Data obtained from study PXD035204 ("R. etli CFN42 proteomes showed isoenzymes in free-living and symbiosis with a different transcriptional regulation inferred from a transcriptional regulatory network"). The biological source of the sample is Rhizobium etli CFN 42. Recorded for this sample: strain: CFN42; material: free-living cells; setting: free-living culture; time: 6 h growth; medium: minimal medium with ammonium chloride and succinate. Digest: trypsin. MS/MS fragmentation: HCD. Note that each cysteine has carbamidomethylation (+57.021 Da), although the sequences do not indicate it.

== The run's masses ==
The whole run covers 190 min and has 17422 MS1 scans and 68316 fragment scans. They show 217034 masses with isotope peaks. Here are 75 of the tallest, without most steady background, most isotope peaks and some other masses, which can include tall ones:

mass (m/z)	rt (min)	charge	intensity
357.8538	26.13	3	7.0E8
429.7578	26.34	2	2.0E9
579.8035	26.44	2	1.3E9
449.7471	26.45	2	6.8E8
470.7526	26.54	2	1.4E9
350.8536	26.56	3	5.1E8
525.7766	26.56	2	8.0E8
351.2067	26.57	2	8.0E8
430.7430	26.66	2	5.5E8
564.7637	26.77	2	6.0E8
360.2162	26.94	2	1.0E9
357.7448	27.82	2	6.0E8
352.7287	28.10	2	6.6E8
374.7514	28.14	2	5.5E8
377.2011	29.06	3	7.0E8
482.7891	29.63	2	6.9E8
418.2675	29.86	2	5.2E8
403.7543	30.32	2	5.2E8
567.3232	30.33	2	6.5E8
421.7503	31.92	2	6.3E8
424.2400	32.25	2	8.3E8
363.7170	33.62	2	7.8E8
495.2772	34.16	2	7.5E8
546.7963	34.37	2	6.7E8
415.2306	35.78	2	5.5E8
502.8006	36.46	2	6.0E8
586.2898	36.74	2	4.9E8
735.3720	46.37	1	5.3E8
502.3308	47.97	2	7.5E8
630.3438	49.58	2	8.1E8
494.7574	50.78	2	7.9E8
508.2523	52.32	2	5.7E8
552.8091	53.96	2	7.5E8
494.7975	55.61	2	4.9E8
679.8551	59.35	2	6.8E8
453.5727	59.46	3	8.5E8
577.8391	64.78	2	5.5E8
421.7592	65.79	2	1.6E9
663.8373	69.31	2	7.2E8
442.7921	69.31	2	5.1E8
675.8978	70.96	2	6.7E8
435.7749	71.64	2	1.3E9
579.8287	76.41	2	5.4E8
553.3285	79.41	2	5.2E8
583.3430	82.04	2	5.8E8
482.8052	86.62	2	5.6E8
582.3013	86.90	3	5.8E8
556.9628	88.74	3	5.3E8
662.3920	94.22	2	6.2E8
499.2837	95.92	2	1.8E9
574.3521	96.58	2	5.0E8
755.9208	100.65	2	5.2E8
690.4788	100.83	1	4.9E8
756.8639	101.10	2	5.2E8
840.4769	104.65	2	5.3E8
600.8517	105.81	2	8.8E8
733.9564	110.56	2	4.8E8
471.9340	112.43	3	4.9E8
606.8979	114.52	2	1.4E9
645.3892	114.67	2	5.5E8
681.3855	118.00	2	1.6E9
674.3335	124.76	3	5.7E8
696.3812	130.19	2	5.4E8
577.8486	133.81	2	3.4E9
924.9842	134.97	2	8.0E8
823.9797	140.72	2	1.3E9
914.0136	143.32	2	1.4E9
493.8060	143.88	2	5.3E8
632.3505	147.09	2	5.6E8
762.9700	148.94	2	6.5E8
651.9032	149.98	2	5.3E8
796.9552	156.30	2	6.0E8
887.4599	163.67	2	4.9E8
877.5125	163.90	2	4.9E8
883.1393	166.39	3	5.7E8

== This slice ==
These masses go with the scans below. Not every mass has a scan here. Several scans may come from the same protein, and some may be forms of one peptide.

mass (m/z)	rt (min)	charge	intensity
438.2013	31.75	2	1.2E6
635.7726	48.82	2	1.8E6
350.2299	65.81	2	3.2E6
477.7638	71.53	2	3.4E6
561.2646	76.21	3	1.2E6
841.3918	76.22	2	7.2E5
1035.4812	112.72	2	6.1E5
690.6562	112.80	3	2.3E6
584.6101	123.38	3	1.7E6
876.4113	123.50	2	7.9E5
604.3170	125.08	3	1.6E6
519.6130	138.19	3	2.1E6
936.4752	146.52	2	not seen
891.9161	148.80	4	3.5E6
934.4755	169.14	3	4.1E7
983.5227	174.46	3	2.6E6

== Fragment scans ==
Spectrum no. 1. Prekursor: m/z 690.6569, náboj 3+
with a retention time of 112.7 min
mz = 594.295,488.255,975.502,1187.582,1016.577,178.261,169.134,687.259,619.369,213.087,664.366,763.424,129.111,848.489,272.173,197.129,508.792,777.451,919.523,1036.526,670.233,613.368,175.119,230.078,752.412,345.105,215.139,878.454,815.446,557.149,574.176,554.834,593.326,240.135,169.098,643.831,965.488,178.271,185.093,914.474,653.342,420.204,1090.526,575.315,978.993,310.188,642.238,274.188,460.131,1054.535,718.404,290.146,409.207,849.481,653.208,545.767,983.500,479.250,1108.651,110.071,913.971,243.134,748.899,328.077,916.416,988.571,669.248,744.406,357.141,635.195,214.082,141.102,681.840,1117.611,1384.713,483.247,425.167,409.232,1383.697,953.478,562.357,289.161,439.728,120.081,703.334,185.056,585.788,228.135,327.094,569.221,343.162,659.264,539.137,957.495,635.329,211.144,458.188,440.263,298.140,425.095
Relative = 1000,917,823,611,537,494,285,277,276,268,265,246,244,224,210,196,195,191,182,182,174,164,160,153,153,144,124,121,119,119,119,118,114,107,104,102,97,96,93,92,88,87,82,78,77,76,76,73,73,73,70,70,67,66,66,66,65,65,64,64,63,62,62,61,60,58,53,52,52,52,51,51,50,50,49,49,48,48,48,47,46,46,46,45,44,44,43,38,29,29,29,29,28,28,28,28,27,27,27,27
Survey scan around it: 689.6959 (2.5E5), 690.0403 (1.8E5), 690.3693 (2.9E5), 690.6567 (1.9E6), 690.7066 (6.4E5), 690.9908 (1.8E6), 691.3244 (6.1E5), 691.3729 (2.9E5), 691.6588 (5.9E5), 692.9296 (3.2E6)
Peak annotations: 110.071: imm(H), 169.134: internal PV-CO, 175.119: y(1), 185.093: internal SP, 197.129: internal PV, 211.144: internal LP, 213.087: internal PD, 228.135: internal NL, 230.078: b(2), 272.173: y(2), 310.188: y(5)++, 327.094: b(3)-H2O, 328.077: b(3)-NH3, 343.162: internal DNL, 345.105: b(3), 357.141: internal PDGS, 409.207: internal PVPD, 409.232: y(3), 425.167: internal PDPD, 439.728: y(8)++, 458.188: internal DDNL, 460.131: b(4), 479.250: y(9)-H2O++, 488.255: y(9)++, 545.767: y(10)++, 557.149: b(5)-NH3, 569.221: internal PDPDGS, 574.176: b(5), 594.295: y(11)++, 619.369: y(5), 643.831: y(12)++, 659.264: a(6), 669.248: b(6)-H2O, 670.233: b(6)-NH3, 687.259: b(6), 748.899: y(14)++, 763.424: y(7), 878.454: y(8), 957.495: y(9)-H2O, 975.502: y(9), 1090.526: y(10), 1187.582: y(11), 1383.697: y(13)
Top candidate: DNDDNLPVPDPDGSPIHPR
Assignment confidence: 99%

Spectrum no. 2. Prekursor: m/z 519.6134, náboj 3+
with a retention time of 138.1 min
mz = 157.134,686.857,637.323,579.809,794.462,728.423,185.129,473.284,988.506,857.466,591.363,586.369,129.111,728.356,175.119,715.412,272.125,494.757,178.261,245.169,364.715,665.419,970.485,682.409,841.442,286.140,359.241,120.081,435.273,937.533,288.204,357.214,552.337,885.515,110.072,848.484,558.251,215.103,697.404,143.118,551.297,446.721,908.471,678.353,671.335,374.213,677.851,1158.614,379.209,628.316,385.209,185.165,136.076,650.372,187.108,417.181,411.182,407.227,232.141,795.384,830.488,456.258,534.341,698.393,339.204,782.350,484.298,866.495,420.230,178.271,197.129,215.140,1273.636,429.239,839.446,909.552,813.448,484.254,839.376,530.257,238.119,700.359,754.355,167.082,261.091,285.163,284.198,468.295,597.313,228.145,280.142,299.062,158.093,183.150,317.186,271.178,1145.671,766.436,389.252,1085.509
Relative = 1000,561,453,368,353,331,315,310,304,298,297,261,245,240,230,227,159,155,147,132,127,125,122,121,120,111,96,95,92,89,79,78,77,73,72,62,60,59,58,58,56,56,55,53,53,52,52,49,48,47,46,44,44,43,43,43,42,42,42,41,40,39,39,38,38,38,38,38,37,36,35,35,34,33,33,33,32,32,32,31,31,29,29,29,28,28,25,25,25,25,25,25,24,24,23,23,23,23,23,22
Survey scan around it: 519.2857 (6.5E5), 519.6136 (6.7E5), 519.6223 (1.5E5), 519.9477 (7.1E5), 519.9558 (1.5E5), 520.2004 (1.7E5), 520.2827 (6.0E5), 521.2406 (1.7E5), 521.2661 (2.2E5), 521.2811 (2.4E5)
Peak annotations: 110.072: imm(H), 120.081: imm(F), 157.134: a(2), 158.093: y(1)-NH3, 175.119: y(1), 185.129: b(2), 187.108: internal VD-CO, 215.103: internal VD, 261.091: internal ME, 271.178: y(2)-NH3, 272.125: internal VDG, 284.198: b(3), 286.140: internal DGL, 288.204: y(2), 364.715: y(6)++, 385.209: internal IVDG, 417.181: internal DGLM, 420.230: y(7)-H2O++, 429.239: y(7)++, 435.273: y(3), 494.757: y(8)++, 534.341: y(4), 551.297: y(9)++, 579.809: y(10)++, 591.363: y(5), 628.316: y(11)-H2O++, 637.323: y(11)++, 677.851: y(12)-H2O++, 678.353: y(12)-H2O++ isotope, 686.857: y(12)++, 728.423: y(6), 839.446: y(7)-H2O, 857.466: y(7), 988.506: y(8), 1158.614: y(10), 1273.636: y(11)
Top candidate: AIVDGLMEHGVFIR
Assignment confidence: 99%
Another precursor seems to contribute: MAAHFLGIELNAIR, 3+, precursor 519.29. Ions: 359.241: y(3), 411.182: b(4), 473.284: y(4), 558.251: b(5), 586.369: y(5), 671.335: b(6), 715.412: y(6), 728.356: b(7), 841.442: b(8), 885.515: y(8), 970.485: b(9), 1145.671: y(10)

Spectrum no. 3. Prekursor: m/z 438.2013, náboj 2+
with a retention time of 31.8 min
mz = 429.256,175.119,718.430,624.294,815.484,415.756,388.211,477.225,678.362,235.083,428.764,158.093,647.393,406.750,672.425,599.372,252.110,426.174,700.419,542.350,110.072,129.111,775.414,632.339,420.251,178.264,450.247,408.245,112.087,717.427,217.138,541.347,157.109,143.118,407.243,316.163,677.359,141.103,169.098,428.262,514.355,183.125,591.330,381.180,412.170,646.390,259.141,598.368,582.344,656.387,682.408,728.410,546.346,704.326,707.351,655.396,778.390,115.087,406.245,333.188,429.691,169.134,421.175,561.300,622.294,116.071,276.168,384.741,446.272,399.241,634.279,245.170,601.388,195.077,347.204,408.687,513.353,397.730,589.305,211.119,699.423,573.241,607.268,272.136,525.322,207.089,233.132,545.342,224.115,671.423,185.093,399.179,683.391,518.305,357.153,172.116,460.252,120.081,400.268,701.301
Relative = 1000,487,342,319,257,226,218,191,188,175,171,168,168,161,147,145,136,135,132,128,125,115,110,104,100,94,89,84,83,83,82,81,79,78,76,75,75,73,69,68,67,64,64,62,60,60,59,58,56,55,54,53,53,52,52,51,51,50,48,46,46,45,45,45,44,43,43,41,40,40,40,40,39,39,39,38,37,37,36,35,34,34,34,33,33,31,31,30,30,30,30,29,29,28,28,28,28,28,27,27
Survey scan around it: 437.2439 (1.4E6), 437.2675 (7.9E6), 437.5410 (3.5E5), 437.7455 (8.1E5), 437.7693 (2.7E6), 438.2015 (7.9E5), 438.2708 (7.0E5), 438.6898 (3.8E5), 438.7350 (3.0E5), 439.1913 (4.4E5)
Peak annotations: 110.072: imm(H), 112.087: imm(R-NH3), 120.081: imm(F), 157.109: y(1)-H2O, 158.093: y(1)-NH3, 175.119: y(1), 224.115: a(2), 235.083: b(2)-NH3, 252.110: b(2), 272.136: y(2)-NH3, 381.180: y(6)++, 399.179: b(3), 429.691: parent-NH3++, 477.225: y(4), 607.268: y(5)-NH3, 624.294: y(5)
Top candidate: NHFGMNR
Assignment confidence: 80%
Another precursor seems to contribute: RATVLGTR, 2+, precursor 437.27. Ions: 276.168: y(2), 333.188: y(3), 428.262: b(4), 446.272: y(4), 541.347: b(5), 545.342: y(5), 598.368: b(6), 646.390: y(6), 717.427: y(7)

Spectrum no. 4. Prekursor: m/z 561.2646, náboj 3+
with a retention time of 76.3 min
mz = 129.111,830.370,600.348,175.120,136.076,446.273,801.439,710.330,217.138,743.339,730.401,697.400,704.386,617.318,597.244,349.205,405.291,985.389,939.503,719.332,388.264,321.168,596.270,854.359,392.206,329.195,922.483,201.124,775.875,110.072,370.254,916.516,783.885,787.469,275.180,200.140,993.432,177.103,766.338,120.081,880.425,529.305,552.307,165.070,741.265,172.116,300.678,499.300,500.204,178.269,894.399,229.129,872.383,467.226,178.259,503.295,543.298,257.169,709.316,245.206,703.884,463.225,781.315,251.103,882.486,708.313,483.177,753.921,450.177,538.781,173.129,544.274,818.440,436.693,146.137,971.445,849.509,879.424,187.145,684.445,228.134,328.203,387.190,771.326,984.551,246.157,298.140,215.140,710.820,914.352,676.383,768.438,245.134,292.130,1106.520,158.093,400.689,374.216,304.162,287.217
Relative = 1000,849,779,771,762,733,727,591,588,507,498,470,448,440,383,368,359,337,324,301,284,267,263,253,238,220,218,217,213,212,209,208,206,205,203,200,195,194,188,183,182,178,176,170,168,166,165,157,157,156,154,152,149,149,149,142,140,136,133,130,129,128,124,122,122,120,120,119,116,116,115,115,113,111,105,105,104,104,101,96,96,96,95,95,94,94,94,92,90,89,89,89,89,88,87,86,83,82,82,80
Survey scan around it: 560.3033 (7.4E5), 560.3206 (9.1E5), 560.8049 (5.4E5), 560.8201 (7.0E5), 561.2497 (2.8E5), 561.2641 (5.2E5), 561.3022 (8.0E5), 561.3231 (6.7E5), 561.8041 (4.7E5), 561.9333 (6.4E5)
Peak annotations: 110.072: imm(H), 158.093: y(1)-NH3, 175.120: y(1), 217.138: a(2), 245.134: b(2), 300.678: y(6)++, 349.205: y(7)++, 446.273: y(4), 503.295: y(5), 538.781: y(11)++, 600.348: y(6), 697.400: y(7), 710.330: y(14)-H2O++, 710.820: b(14)++, 719.332: y(14)++, 768.438: y(8), 775.875: y(15)++, 882.486: y(9), 914.352: b(8), 922.483: y(10)-NH3, 939.503: y(10), 985.389: b(9)
Top candidate: MLDDMHGNAPPGAISR
Assignment confidence: 99%

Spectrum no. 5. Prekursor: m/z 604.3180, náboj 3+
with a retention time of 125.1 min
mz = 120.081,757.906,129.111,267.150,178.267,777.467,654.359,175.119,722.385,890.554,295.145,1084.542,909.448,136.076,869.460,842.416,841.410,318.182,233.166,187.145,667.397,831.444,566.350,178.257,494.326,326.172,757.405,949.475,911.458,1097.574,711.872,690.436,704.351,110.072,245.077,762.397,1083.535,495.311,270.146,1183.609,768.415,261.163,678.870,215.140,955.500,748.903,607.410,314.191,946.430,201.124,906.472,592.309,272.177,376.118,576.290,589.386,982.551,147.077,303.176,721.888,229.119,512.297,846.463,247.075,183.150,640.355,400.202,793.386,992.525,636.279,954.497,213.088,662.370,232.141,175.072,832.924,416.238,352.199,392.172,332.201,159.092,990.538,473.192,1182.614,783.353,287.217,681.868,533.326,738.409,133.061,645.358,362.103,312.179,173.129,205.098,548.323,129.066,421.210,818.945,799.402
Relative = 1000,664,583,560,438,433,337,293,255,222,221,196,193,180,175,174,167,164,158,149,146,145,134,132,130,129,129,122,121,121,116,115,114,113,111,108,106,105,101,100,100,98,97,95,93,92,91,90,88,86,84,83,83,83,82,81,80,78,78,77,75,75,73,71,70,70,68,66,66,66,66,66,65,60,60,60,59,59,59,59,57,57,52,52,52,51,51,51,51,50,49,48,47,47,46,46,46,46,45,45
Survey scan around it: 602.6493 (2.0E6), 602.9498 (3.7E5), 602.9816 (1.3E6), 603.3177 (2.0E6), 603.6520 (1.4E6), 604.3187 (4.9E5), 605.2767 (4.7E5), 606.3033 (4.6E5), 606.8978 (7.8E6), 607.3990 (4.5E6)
Peak annotations: 110.072: imm(H), 147.077: a(2), 175.072: b(2), 175.119: y(1), 270.146: b(3)-H2O, 312.179: y(2), 512.297: y(4), 640.355: y(5), 645.358: y(11)-H2O++, 654.359: y(11)++, 711.872: y(12)++, 762.397: y(13)++, 768.415: y(6), 818.945: y(14)++, 869.460: y(7), 982.551: y(8), 1097.574: y(9)
Top candidate: SSLTDPLDLTQQSLHR
Assignment confidence: 99%

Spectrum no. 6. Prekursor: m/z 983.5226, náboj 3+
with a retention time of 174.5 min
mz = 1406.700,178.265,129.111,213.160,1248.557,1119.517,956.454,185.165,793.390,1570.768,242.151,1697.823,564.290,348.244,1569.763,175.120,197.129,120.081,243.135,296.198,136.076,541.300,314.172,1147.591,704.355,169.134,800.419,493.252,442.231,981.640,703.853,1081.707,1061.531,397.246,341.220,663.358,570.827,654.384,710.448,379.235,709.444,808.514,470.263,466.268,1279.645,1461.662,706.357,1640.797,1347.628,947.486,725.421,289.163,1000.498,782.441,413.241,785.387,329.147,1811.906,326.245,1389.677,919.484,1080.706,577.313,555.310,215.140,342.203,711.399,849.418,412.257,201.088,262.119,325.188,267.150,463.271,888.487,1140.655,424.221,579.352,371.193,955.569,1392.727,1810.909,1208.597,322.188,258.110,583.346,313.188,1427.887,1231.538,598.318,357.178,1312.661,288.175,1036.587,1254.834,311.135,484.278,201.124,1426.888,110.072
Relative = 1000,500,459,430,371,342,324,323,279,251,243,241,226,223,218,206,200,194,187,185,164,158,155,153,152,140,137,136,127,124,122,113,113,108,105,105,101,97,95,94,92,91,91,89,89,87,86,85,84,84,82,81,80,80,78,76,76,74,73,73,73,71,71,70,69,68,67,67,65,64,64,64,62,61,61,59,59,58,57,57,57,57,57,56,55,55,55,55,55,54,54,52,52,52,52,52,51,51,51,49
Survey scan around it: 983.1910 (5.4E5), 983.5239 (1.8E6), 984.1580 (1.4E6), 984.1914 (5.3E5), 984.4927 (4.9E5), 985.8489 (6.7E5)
Peak annotations: 110.072: imm(H), 120.081: imm(F), 136.076: imm(Y), 175.120: y(1), 185.165: a(2), 213.160: b(2), 242.151: internal LGA, 258.110: internal EAG, 262.119: internal GFG, 289.163: y(3), 296.198: internal PVV, 314.172: internal IEA, 325.188: internal GAPV, 326.245: b(3), 329.147: internal EAGA, 342.203: internal VIE, 371.193: internal IEAG, 397.246: internal PVVT, 413.241: internal VIEA, 484.278: internal PVVTS, 493.252: y(5), 564.290: y(6), 583.346: b(6), 654.384: b(7), 663.358: y(7), 703.853: y(13)++, 704.355: y(13)++ isotope, 785.387: y(14)++, 800.419: y(8), 849.418: y(16)++, 947.486: y(9), 1061.531: y(10), 1147.591: y(22)++, 1208.597: y(11), 1389.677: y(13)-NH3, 1406.700: y(13), 1569.763: y(14), 1570.768: y(14) isotope, 1640.797: y(15), 1697.823: y(16), 1810.909: y(17), 1811.906: y(17) isotope
Top candidate: LVIEAGAPVVTSLGAYPTFNFHVAGFGGR via the M+1 peak
Assignment confidence: 99%

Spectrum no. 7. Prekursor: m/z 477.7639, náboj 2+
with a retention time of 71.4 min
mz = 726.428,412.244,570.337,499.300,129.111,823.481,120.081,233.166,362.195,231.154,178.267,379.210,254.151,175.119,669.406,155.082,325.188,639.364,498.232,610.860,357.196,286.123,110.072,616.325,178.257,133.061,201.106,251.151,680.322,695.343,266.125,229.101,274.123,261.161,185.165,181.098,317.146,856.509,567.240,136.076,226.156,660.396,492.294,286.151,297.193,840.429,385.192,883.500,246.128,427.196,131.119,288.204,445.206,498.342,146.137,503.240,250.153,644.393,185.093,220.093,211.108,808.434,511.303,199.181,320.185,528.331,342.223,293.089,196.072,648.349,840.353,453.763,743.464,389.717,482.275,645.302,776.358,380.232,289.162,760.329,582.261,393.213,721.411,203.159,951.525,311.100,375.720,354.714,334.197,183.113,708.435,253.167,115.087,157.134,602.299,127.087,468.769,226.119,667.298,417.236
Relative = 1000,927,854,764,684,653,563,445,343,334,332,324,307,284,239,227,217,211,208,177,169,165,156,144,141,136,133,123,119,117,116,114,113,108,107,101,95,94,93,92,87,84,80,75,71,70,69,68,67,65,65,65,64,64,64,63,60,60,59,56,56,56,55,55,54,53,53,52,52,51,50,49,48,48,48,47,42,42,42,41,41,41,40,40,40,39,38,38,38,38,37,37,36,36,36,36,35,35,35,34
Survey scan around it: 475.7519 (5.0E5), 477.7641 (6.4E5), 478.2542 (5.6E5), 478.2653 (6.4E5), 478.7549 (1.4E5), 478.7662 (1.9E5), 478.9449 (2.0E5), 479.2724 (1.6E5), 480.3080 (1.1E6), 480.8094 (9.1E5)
Peak annotations: 175.119: y(1), 201.106: a(2), 229.101: b(2), 250.153: y(4)++, 254.151: internal PGV, 286.123: b(3), 289.162: y(2), 325.188: internal PLN, 357.196: a(4), 385.192: b(4), 412.244: y(8)++, 482.275: y(4)-NH3, 499.300: y(4), 570.337: y(5), 648.349: b(7)-H2O, 669.406: y(6), 726.428: y(7), 823.481: y(8)
Top candidate: MPGVAPLNR
Assignment confidence: 99%

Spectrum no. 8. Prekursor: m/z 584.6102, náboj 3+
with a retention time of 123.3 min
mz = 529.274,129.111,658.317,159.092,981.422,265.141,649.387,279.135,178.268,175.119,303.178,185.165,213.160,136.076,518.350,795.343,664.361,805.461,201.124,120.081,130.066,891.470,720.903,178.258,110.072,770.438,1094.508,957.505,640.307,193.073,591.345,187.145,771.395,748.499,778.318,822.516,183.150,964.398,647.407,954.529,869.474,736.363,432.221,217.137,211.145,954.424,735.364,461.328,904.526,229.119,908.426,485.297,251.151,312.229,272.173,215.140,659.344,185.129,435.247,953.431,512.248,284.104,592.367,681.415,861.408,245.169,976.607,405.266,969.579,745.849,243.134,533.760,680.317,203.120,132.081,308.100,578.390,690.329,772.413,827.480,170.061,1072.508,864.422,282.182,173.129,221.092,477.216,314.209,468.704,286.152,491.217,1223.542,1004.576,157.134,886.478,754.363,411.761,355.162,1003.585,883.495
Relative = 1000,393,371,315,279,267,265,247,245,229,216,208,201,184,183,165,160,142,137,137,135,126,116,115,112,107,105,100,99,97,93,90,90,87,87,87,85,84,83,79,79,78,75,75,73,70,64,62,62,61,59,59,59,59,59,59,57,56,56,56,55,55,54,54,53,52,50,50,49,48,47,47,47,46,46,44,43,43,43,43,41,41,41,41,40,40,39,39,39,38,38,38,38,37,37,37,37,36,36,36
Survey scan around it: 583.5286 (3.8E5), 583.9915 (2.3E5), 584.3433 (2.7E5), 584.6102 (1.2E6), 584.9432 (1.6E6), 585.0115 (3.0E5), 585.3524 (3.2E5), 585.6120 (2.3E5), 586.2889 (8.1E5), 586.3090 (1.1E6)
Peak annotations: 110.072: imm(H), 159.092: imm(W), 175.119: y(1), 265.141: y(4)++, 286.152: y(2)-NH3, 303.178: y(2), 355.162: internal PEQ, 432.221: y(3), 491.217: b(7)++, 512.248: y(4)-NH3, 529.274: y(4), 640.307: y(5)-H2O, 658.317: y(5), 680.317: b(5), 771.395: y(6), 778.318: b(6)-NH3, 795.343: b(6), 953.431: a(7), 964.398: b(7)-NH3, 981.422: b(7), 1072.508: y(8), 1094.508: b(8), 1223.542: b(9)
Top candidate: WENHLDWLEPEQR
Assignment confidence: 99%

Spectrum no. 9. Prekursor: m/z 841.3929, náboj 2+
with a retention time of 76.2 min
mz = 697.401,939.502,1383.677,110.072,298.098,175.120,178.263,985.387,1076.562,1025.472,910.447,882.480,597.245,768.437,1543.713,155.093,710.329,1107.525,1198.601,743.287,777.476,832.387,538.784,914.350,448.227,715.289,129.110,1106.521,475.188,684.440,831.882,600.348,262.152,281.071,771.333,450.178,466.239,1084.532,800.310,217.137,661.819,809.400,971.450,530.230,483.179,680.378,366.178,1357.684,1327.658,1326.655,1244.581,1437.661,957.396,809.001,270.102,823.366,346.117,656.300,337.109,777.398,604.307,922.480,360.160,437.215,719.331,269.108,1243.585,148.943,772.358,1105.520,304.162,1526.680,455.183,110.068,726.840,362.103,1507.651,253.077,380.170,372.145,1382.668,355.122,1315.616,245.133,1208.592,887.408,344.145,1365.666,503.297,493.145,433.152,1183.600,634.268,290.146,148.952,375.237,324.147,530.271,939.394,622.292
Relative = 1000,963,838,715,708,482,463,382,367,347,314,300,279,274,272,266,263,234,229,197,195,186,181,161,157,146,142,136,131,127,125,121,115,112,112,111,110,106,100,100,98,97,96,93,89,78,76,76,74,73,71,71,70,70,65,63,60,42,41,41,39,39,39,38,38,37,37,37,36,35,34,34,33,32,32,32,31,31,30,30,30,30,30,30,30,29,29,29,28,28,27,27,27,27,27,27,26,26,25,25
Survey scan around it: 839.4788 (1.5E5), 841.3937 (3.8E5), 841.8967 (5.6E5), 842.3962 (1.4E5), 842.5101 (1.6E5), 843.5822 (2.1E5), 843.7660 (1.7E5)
Same neutral mass as scan 4, at another charge and at about the same time. Recurring here: that scan's y(5), y(6), y(7), y(8), y(9), y(10), y(11)++ and y(14)++.
Peak annotations: 110.072: imm(H), 175.120: y(1), 217.137: a(2), 245.133: b(2), 262.152: y(2), 269.108: internal MH, 344.145: internal LDD, 360.160: b(3), 362.103: internal DDM, 375.237: y(3), 380.170: internal HGNA, 475.188: b(4), 503.297: y(5), 530.271: y(11)-NH3++, 538.784: y(11)++, 600.348: y(6), 604.307: y(12)++, 661.819: y(13)++, 680.378: y(7)-NH3, 697.401: y(7), 710.329: y(14)-H2O++, 715.289: a(6), 719.331: y(14)++, 743.287: b(6), 768.437: y(8), 800.310: b(7), 832.387: parent-H2O++, 882.480: y(9), 914.350: b(8), 922.480: y(10)-NH3, 939.502: y(10), 957.396: a(9), 985.387: b(9), 1076.562: y(11), 1437.661: y(14)
Top candidate: MLDDMHGNAPPGAISR
Assignment confidence: 99%

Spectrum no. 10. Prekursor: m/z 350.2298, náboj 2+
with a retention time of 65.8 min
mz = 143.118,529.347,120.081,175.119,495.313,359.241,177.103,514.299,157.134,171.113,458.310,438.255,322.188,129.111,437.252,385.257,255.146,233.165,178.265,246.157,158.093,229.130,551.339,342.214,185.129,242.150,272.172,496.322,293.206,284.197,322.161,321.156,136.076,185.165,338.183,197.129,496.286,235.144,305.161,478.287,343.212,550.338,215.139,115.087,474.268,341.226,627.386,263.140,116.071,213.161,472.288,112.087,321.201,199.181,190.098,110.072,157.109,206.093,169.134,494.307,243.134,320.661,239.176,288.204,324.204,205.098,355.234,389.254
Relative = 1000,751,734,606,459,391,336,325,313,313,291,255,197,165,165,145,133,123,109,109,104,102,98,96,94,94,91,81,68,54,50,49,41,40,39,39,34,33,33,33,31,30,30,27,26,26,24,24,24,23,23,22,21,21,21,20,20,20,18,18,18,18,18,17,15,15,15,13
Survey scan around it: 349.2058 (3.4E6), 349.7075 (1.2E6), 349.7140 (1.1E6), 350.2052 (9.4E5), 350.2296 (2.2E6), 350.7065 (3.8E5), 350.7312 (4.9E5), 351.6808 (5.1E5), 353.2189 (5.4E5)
Peak annotations: 112.087: imm(R-NH3), 143.118: a(2), 157.109: y(1)-H2O, 157.134: internal LA-CO, 158.093: y(1)-NH3, 171.113: b(2), 175.119: y(1), 185.129: internal LA, 185.165: internal VL-CO, 213.161: internal VL, 229.130: y(2)-NH3, 242.150: b(3), 246.157: y(2), 284.197: internal LAV, 341.226: parent-H2O++, 342.214: y(3)-NH3, 355.234: internal AVLA, 359.241: y(3), 458.310: y(4), 529.347: y(5)
Top candidate: GLAVLAR
Assignment confidence: 75%

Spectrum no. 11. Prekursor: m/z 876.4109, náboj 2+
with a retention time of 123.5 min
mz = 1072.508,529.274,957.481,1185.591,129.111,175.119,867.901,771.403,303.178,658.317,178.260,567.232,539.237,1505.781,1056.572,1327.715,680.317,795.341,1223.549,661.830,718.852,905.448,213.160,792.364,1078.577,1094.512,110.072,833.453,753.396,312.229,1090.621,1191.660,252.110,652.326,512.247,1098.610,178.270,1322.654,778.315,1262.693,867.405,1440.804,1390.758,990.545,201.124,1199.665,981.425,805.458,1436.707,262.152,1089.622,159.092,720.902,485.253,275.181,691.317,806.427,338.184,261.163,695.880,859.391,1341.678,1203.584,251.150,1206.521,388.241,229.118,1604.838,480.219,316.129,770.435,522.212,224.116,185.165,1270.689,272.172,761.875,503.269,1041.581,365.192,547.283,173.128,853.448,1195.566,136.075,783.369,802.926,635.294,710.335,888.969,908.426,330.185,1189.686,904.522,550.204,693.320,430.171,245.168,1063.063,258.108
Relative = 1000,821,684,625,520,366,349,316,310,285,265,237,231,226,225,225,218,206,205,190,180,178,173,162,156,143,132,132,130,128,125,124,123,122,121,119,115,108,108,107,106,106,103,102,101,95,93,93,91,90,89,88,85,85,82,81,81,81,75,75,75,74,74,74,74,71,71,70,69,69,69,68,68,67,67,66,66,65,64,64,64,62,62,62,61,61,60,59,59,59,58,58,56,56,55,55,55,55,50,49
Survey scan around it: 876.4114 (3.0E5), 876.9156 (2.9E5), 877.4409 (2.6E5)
The same neutral mass as scan 8, in a different charge state and at about the same time. Shared peaks include scan 8's b(8), b(9), y(1), y(2), y(4), y(5), y(6) and y(8).
Peak annotations: 110.072: imm(H), 159.092: imm(W), 175.119: y(1), 201.124: internal LD-CO, 224.116: internal NH-CO, 229.118: internal LD, 251.150: internal HL, 252.110: internal NH, 258.108: internal EQ, 303.178: y(2), 316.129: b(2), 365.192: internal NHL, 430.171: b(3), 480.219: internal NHLD, 512.247: y(4)-NH3, 529.274: y(4), 539.237: a(4), 550.204: b(4)-NH3, 567.232: b(4), 652.326: a(5), 658.317: y(5), 661.830: y(10)++, 680.317: b(5), 710.335: y(11)-NH3++, 718.852: y(11)++, 753.396: y(6)-H2O, 771.403: y(6), 778.315: b(6)-NH3, 783.369: y(12)++, 795.341: b(6), 867.405: parent-H2O++, 867.901: parent-NH3++, 957.481: y(7), 981.425: b(7), 1072.508: y(8), 1094.512: b(8), 1185.591: y(9), 1206.521: b(9)-NH3, 1223.549: b(9), 1322.654: y(10), 1436.707: y(11)
Top candidate: WENHLDWLEPEQR
Assignment confidence: 99%

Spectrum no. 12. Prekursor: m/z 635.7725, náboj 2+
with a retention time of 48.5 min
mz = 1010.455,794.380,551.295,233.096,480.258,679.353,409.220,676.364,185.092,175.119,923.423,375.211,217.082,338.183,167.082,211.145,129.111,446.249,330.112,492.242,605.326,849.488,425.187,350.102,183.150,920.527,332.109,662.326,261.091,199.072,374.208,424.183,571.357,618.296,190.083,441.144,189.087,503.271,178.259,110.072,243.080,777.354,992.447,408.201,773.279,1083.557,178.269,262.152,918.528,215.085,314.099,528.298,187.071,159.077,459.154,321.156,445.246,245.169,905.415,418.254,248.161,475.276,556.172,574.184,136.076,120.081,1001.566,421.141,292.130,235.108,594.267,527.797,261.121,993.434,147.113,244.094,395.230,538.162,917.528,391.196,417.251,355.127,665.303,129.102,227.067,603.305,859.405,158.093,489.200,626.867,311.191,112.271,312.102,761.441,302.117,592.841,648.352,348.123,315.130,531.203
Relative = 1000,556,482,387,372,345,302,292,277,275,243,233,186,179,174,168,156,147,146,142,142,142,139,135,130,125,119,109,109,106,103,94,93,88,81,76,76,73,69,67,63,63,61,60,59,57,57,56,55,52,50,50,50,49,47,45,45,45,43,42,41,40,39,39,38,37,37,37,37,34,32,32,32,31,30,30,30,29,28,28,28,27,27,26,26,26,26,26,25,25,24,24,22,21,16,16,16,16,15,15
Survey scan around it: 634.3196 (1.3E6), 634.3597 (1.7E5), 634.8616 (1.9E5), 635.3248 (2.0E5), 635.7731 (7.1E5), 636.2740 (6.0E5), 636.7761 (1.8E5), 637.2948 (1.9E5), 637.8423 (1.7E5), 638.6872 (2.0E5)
Peak annotations: 136.076: imm(Y), 158.093: y(1)-NH3, 175.119: y(1), 189.087: internal SE-CO, 199.072: internal SE-H2O, 217.082: internal SE, 233.096: a(2), 235.108: internal AY, 243.080: b(2)-H2O, 244.094: internal DQ, 261.091: b(2), 314.099: internal SED-H2O, 315.130: internal DQA, 321.156: y(2)-NH3, 330.112: b(3)-H2O, 332.109: internal SED, 338.183: y(2), 348.123: b(3), 409.220: y(3), 459.154: b(4)-H2O, 480.258: y(4), 551.295: y(5), 574.184: b(5)-H2O, 662.326: y(6)-NH3, 679.353: y(6), 773.279: b(7)-H2O, 777.354: y(7)-NH3, 794.380: y(7), 905.415: y(8)-H2O, 923.423: y(8), 992.447: y(9)-H2O, 993.434: y(9)-NH3, 1010.455: y(9)
Top candidate: EMSEDQAAAYR
Assignment confidence: 99%

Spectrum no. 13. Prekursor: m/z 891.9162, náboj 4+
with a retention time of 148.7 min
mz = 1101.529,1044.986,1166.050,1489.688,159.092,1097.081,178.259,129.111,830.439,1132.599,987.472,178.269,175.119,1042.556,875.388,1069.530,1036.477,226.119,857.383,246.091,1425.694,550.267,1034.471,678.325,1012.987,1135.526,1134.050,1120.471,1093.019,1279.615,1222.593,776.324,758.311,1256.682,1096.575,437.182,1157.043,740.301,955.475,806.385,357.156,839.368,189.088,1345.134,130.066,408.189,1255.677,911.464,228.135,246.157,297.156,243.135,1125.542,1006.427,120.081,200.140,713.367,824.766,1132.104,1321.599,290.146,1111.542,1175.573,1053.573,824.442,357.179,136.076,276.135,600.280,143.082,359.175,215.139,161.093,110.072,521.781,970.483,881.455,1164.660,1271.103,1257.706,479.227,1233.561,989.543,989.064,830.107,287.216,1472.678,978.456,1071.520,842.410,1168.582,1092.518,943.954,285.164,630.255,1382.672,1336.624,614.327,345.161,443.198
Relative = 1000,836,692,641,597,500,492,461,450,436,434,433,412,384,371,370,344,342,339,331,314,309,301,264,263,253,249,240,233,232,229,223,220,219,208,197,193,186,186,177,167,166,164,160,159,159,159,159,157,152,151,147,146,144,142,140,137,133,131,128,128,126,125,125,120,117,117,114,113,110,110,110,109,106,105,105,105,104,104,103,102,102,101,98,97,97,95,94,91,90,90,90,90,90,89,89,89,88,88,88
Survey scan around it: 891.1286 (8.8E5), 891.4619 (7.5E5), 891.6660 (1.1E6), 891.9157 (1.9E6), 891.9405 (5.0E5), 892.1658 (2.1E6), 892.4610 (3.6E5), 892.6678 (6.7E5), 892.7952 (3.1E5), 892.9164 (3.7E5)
Peak annotations: none
Top candidate: unidentified

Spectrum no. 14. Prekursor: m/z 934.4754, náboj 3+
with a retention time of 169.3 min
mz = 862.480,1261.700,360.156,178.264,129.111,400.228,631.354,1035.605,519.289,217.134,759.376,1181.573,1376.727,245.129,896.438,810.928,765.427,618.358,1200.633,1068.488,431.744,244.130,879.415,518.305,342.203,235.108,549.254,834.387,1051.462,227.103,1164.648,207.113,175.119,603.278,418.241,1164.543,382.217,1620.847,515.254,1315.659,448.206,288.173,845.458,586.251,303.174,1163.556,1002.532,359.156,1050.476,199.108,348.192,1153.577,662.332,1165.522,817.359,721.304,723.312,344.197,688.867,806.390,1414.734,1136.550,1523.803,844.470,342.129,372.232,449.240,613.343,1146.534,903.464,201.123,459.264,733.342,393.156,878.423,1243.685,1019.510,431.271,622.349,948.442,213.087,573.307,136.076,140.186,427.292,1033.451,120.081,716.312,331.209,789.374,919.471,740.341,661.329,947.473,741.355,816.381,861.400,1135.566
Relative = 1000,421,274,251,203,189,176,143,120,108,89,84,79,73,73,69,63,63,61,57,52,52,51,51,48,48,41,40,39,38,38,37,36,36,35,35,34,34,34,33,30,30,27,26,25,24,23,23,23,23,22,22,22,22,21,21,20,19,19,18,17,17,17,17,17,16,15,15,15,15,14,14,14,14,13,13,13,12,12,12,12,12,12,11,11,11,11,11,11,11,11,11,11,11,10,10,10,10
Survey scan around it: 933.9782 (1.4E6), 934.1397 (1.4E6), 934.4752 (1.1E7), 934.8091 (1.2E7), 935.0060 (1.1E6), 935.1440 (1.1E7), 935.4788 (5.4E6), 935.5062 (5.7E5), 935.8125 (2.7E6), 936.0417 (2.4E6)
Peak annotations: none
Top candidate: no peptide assigned

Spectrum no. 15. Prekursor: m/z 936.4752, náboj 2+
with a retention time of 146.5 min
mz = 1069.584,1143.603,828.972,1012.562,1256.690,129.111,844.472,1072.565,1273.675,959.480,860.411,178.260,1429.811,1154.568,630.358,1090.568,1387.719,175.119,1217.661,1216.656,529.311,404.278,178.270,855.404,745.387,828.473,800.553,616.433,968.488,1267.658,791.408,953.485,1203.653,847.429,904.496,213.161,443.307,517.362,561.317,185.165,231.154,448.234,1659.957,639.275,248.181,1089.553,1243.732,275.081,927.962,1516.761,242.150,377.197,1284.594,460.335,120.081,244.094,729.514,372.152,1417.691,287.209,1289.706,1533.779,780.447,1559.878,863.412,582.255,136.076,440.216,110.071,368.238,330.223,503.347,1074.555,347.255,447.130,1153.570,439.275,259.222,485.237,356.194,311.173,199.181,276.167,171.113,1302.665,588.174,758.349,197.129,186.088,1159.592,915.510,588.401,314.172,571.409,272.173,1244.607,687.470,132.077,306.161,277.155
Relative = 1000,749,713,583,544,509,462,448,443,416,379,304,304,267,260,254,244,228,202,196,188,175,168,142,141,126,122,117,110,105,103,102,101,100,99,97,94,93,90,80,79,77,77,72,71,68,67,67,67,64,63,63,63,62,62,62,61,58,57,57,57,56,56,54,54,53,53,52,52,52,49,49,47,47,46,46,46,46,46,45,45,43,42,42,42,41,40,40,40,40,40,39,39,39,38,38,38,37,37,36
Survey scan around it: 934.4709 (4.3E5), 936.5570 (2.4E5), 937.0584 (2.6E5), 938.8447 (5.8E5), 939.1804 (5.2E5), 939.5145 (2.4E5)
Peak annotations: 120.081: imm(F), 171.113: b(2), 175.119: y(1), 242.150: b(3), 306.161: y(2), 356.194: b(4), 372.152: internal GANE, 377.197: y(3), 448.234: y(4), 485.237: b(5), 561.317: y(5), 582.255: b(6)-NH3, 639.275: b(7)-NH3, 844.472: y(8), 915.510: y(9), 927.962: parent-NH3++, 1012.562: y(10), 1069.584: y(11), 1216.656: y(12), 1217.661: y(12) isotope, 1273.675: y(13), 1387.719: y(14), 1516.761: y(15)
Top candidate: IGANENGFGPAPSVLAAMR
Assignment confidence: 99%

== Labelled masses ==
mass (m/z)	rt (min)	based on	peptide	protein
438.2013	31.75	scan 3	NHFGMNR (uncertain)	hisCch1, if the peptide is right
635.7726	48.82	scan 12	EMSEDQAAAYR	Probable conjugal transfer protein (Q2K8T1)
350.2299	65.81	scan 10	GLAVLAR (uncertain)	hisCch1, if the peptide is right
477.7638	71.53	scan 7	MPGVAPLNR	hisCch1
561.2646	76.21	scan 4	MLDDMHGNAPPGAISR	Probable conjugal transfer protein (Q2K8T1)
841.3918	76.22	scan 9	MLDDMHGNAPPGAISR	Probable conjugal transfer protein (Q2K8T1)
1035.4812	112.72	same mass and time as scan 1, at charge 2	DNDDNLPVPDPDGSPIHPR	Probable conjugal transfer protein (Q2K8T1)
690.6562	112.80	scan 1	DNDDNLPVPDPDGSPIHPR	Probable conjugal transfer protein (Q2K8T1)
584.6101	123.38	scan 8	WENHLDWLEPEQR	Probable conjugal transfer protein (Q2K8T1)
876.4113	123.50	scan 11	WENHLDWLEPEQR	Probable conjugal transfer protein (Q2K8T1)
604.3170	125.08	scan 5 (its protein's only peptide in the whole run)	SSLTDPLDLTQQSLHR	Probable transcriptional regulator protein, ROK family (Q2JZ06) (rests on one peptide)
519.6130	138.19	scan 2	AIVDGLMEHGVFIR	hisCch1
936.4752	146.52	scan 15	IGANENGFGPAPSVLAAMR	hisCch1
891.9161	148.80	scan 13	no label	-
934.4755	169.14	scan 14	no label	-
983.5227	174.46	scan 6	LVIEAGAPVVTSLGAYPTFNFHVAGFGGR via the M+1 peak	hisCch1

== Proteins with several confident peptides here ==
- Scans 1, 4, 8, 9, 11 and 12: 4 peptides of Probable conjugal transfer protein (RHE_CH01970, Q2K8T1). These scans cover residues 228-246, 255-270, 288-298 and 326-338 of its 357 residues.
- Scans 2, 6, 7 and 15: 4 peptides of Histidinol-phosphate aminotransferase protein (hisCch1, Q2KAK0). These scans cover residues 38-56, 104-132 and 321-343 of its 370 residues. Scans 3 and 10 may belong here too.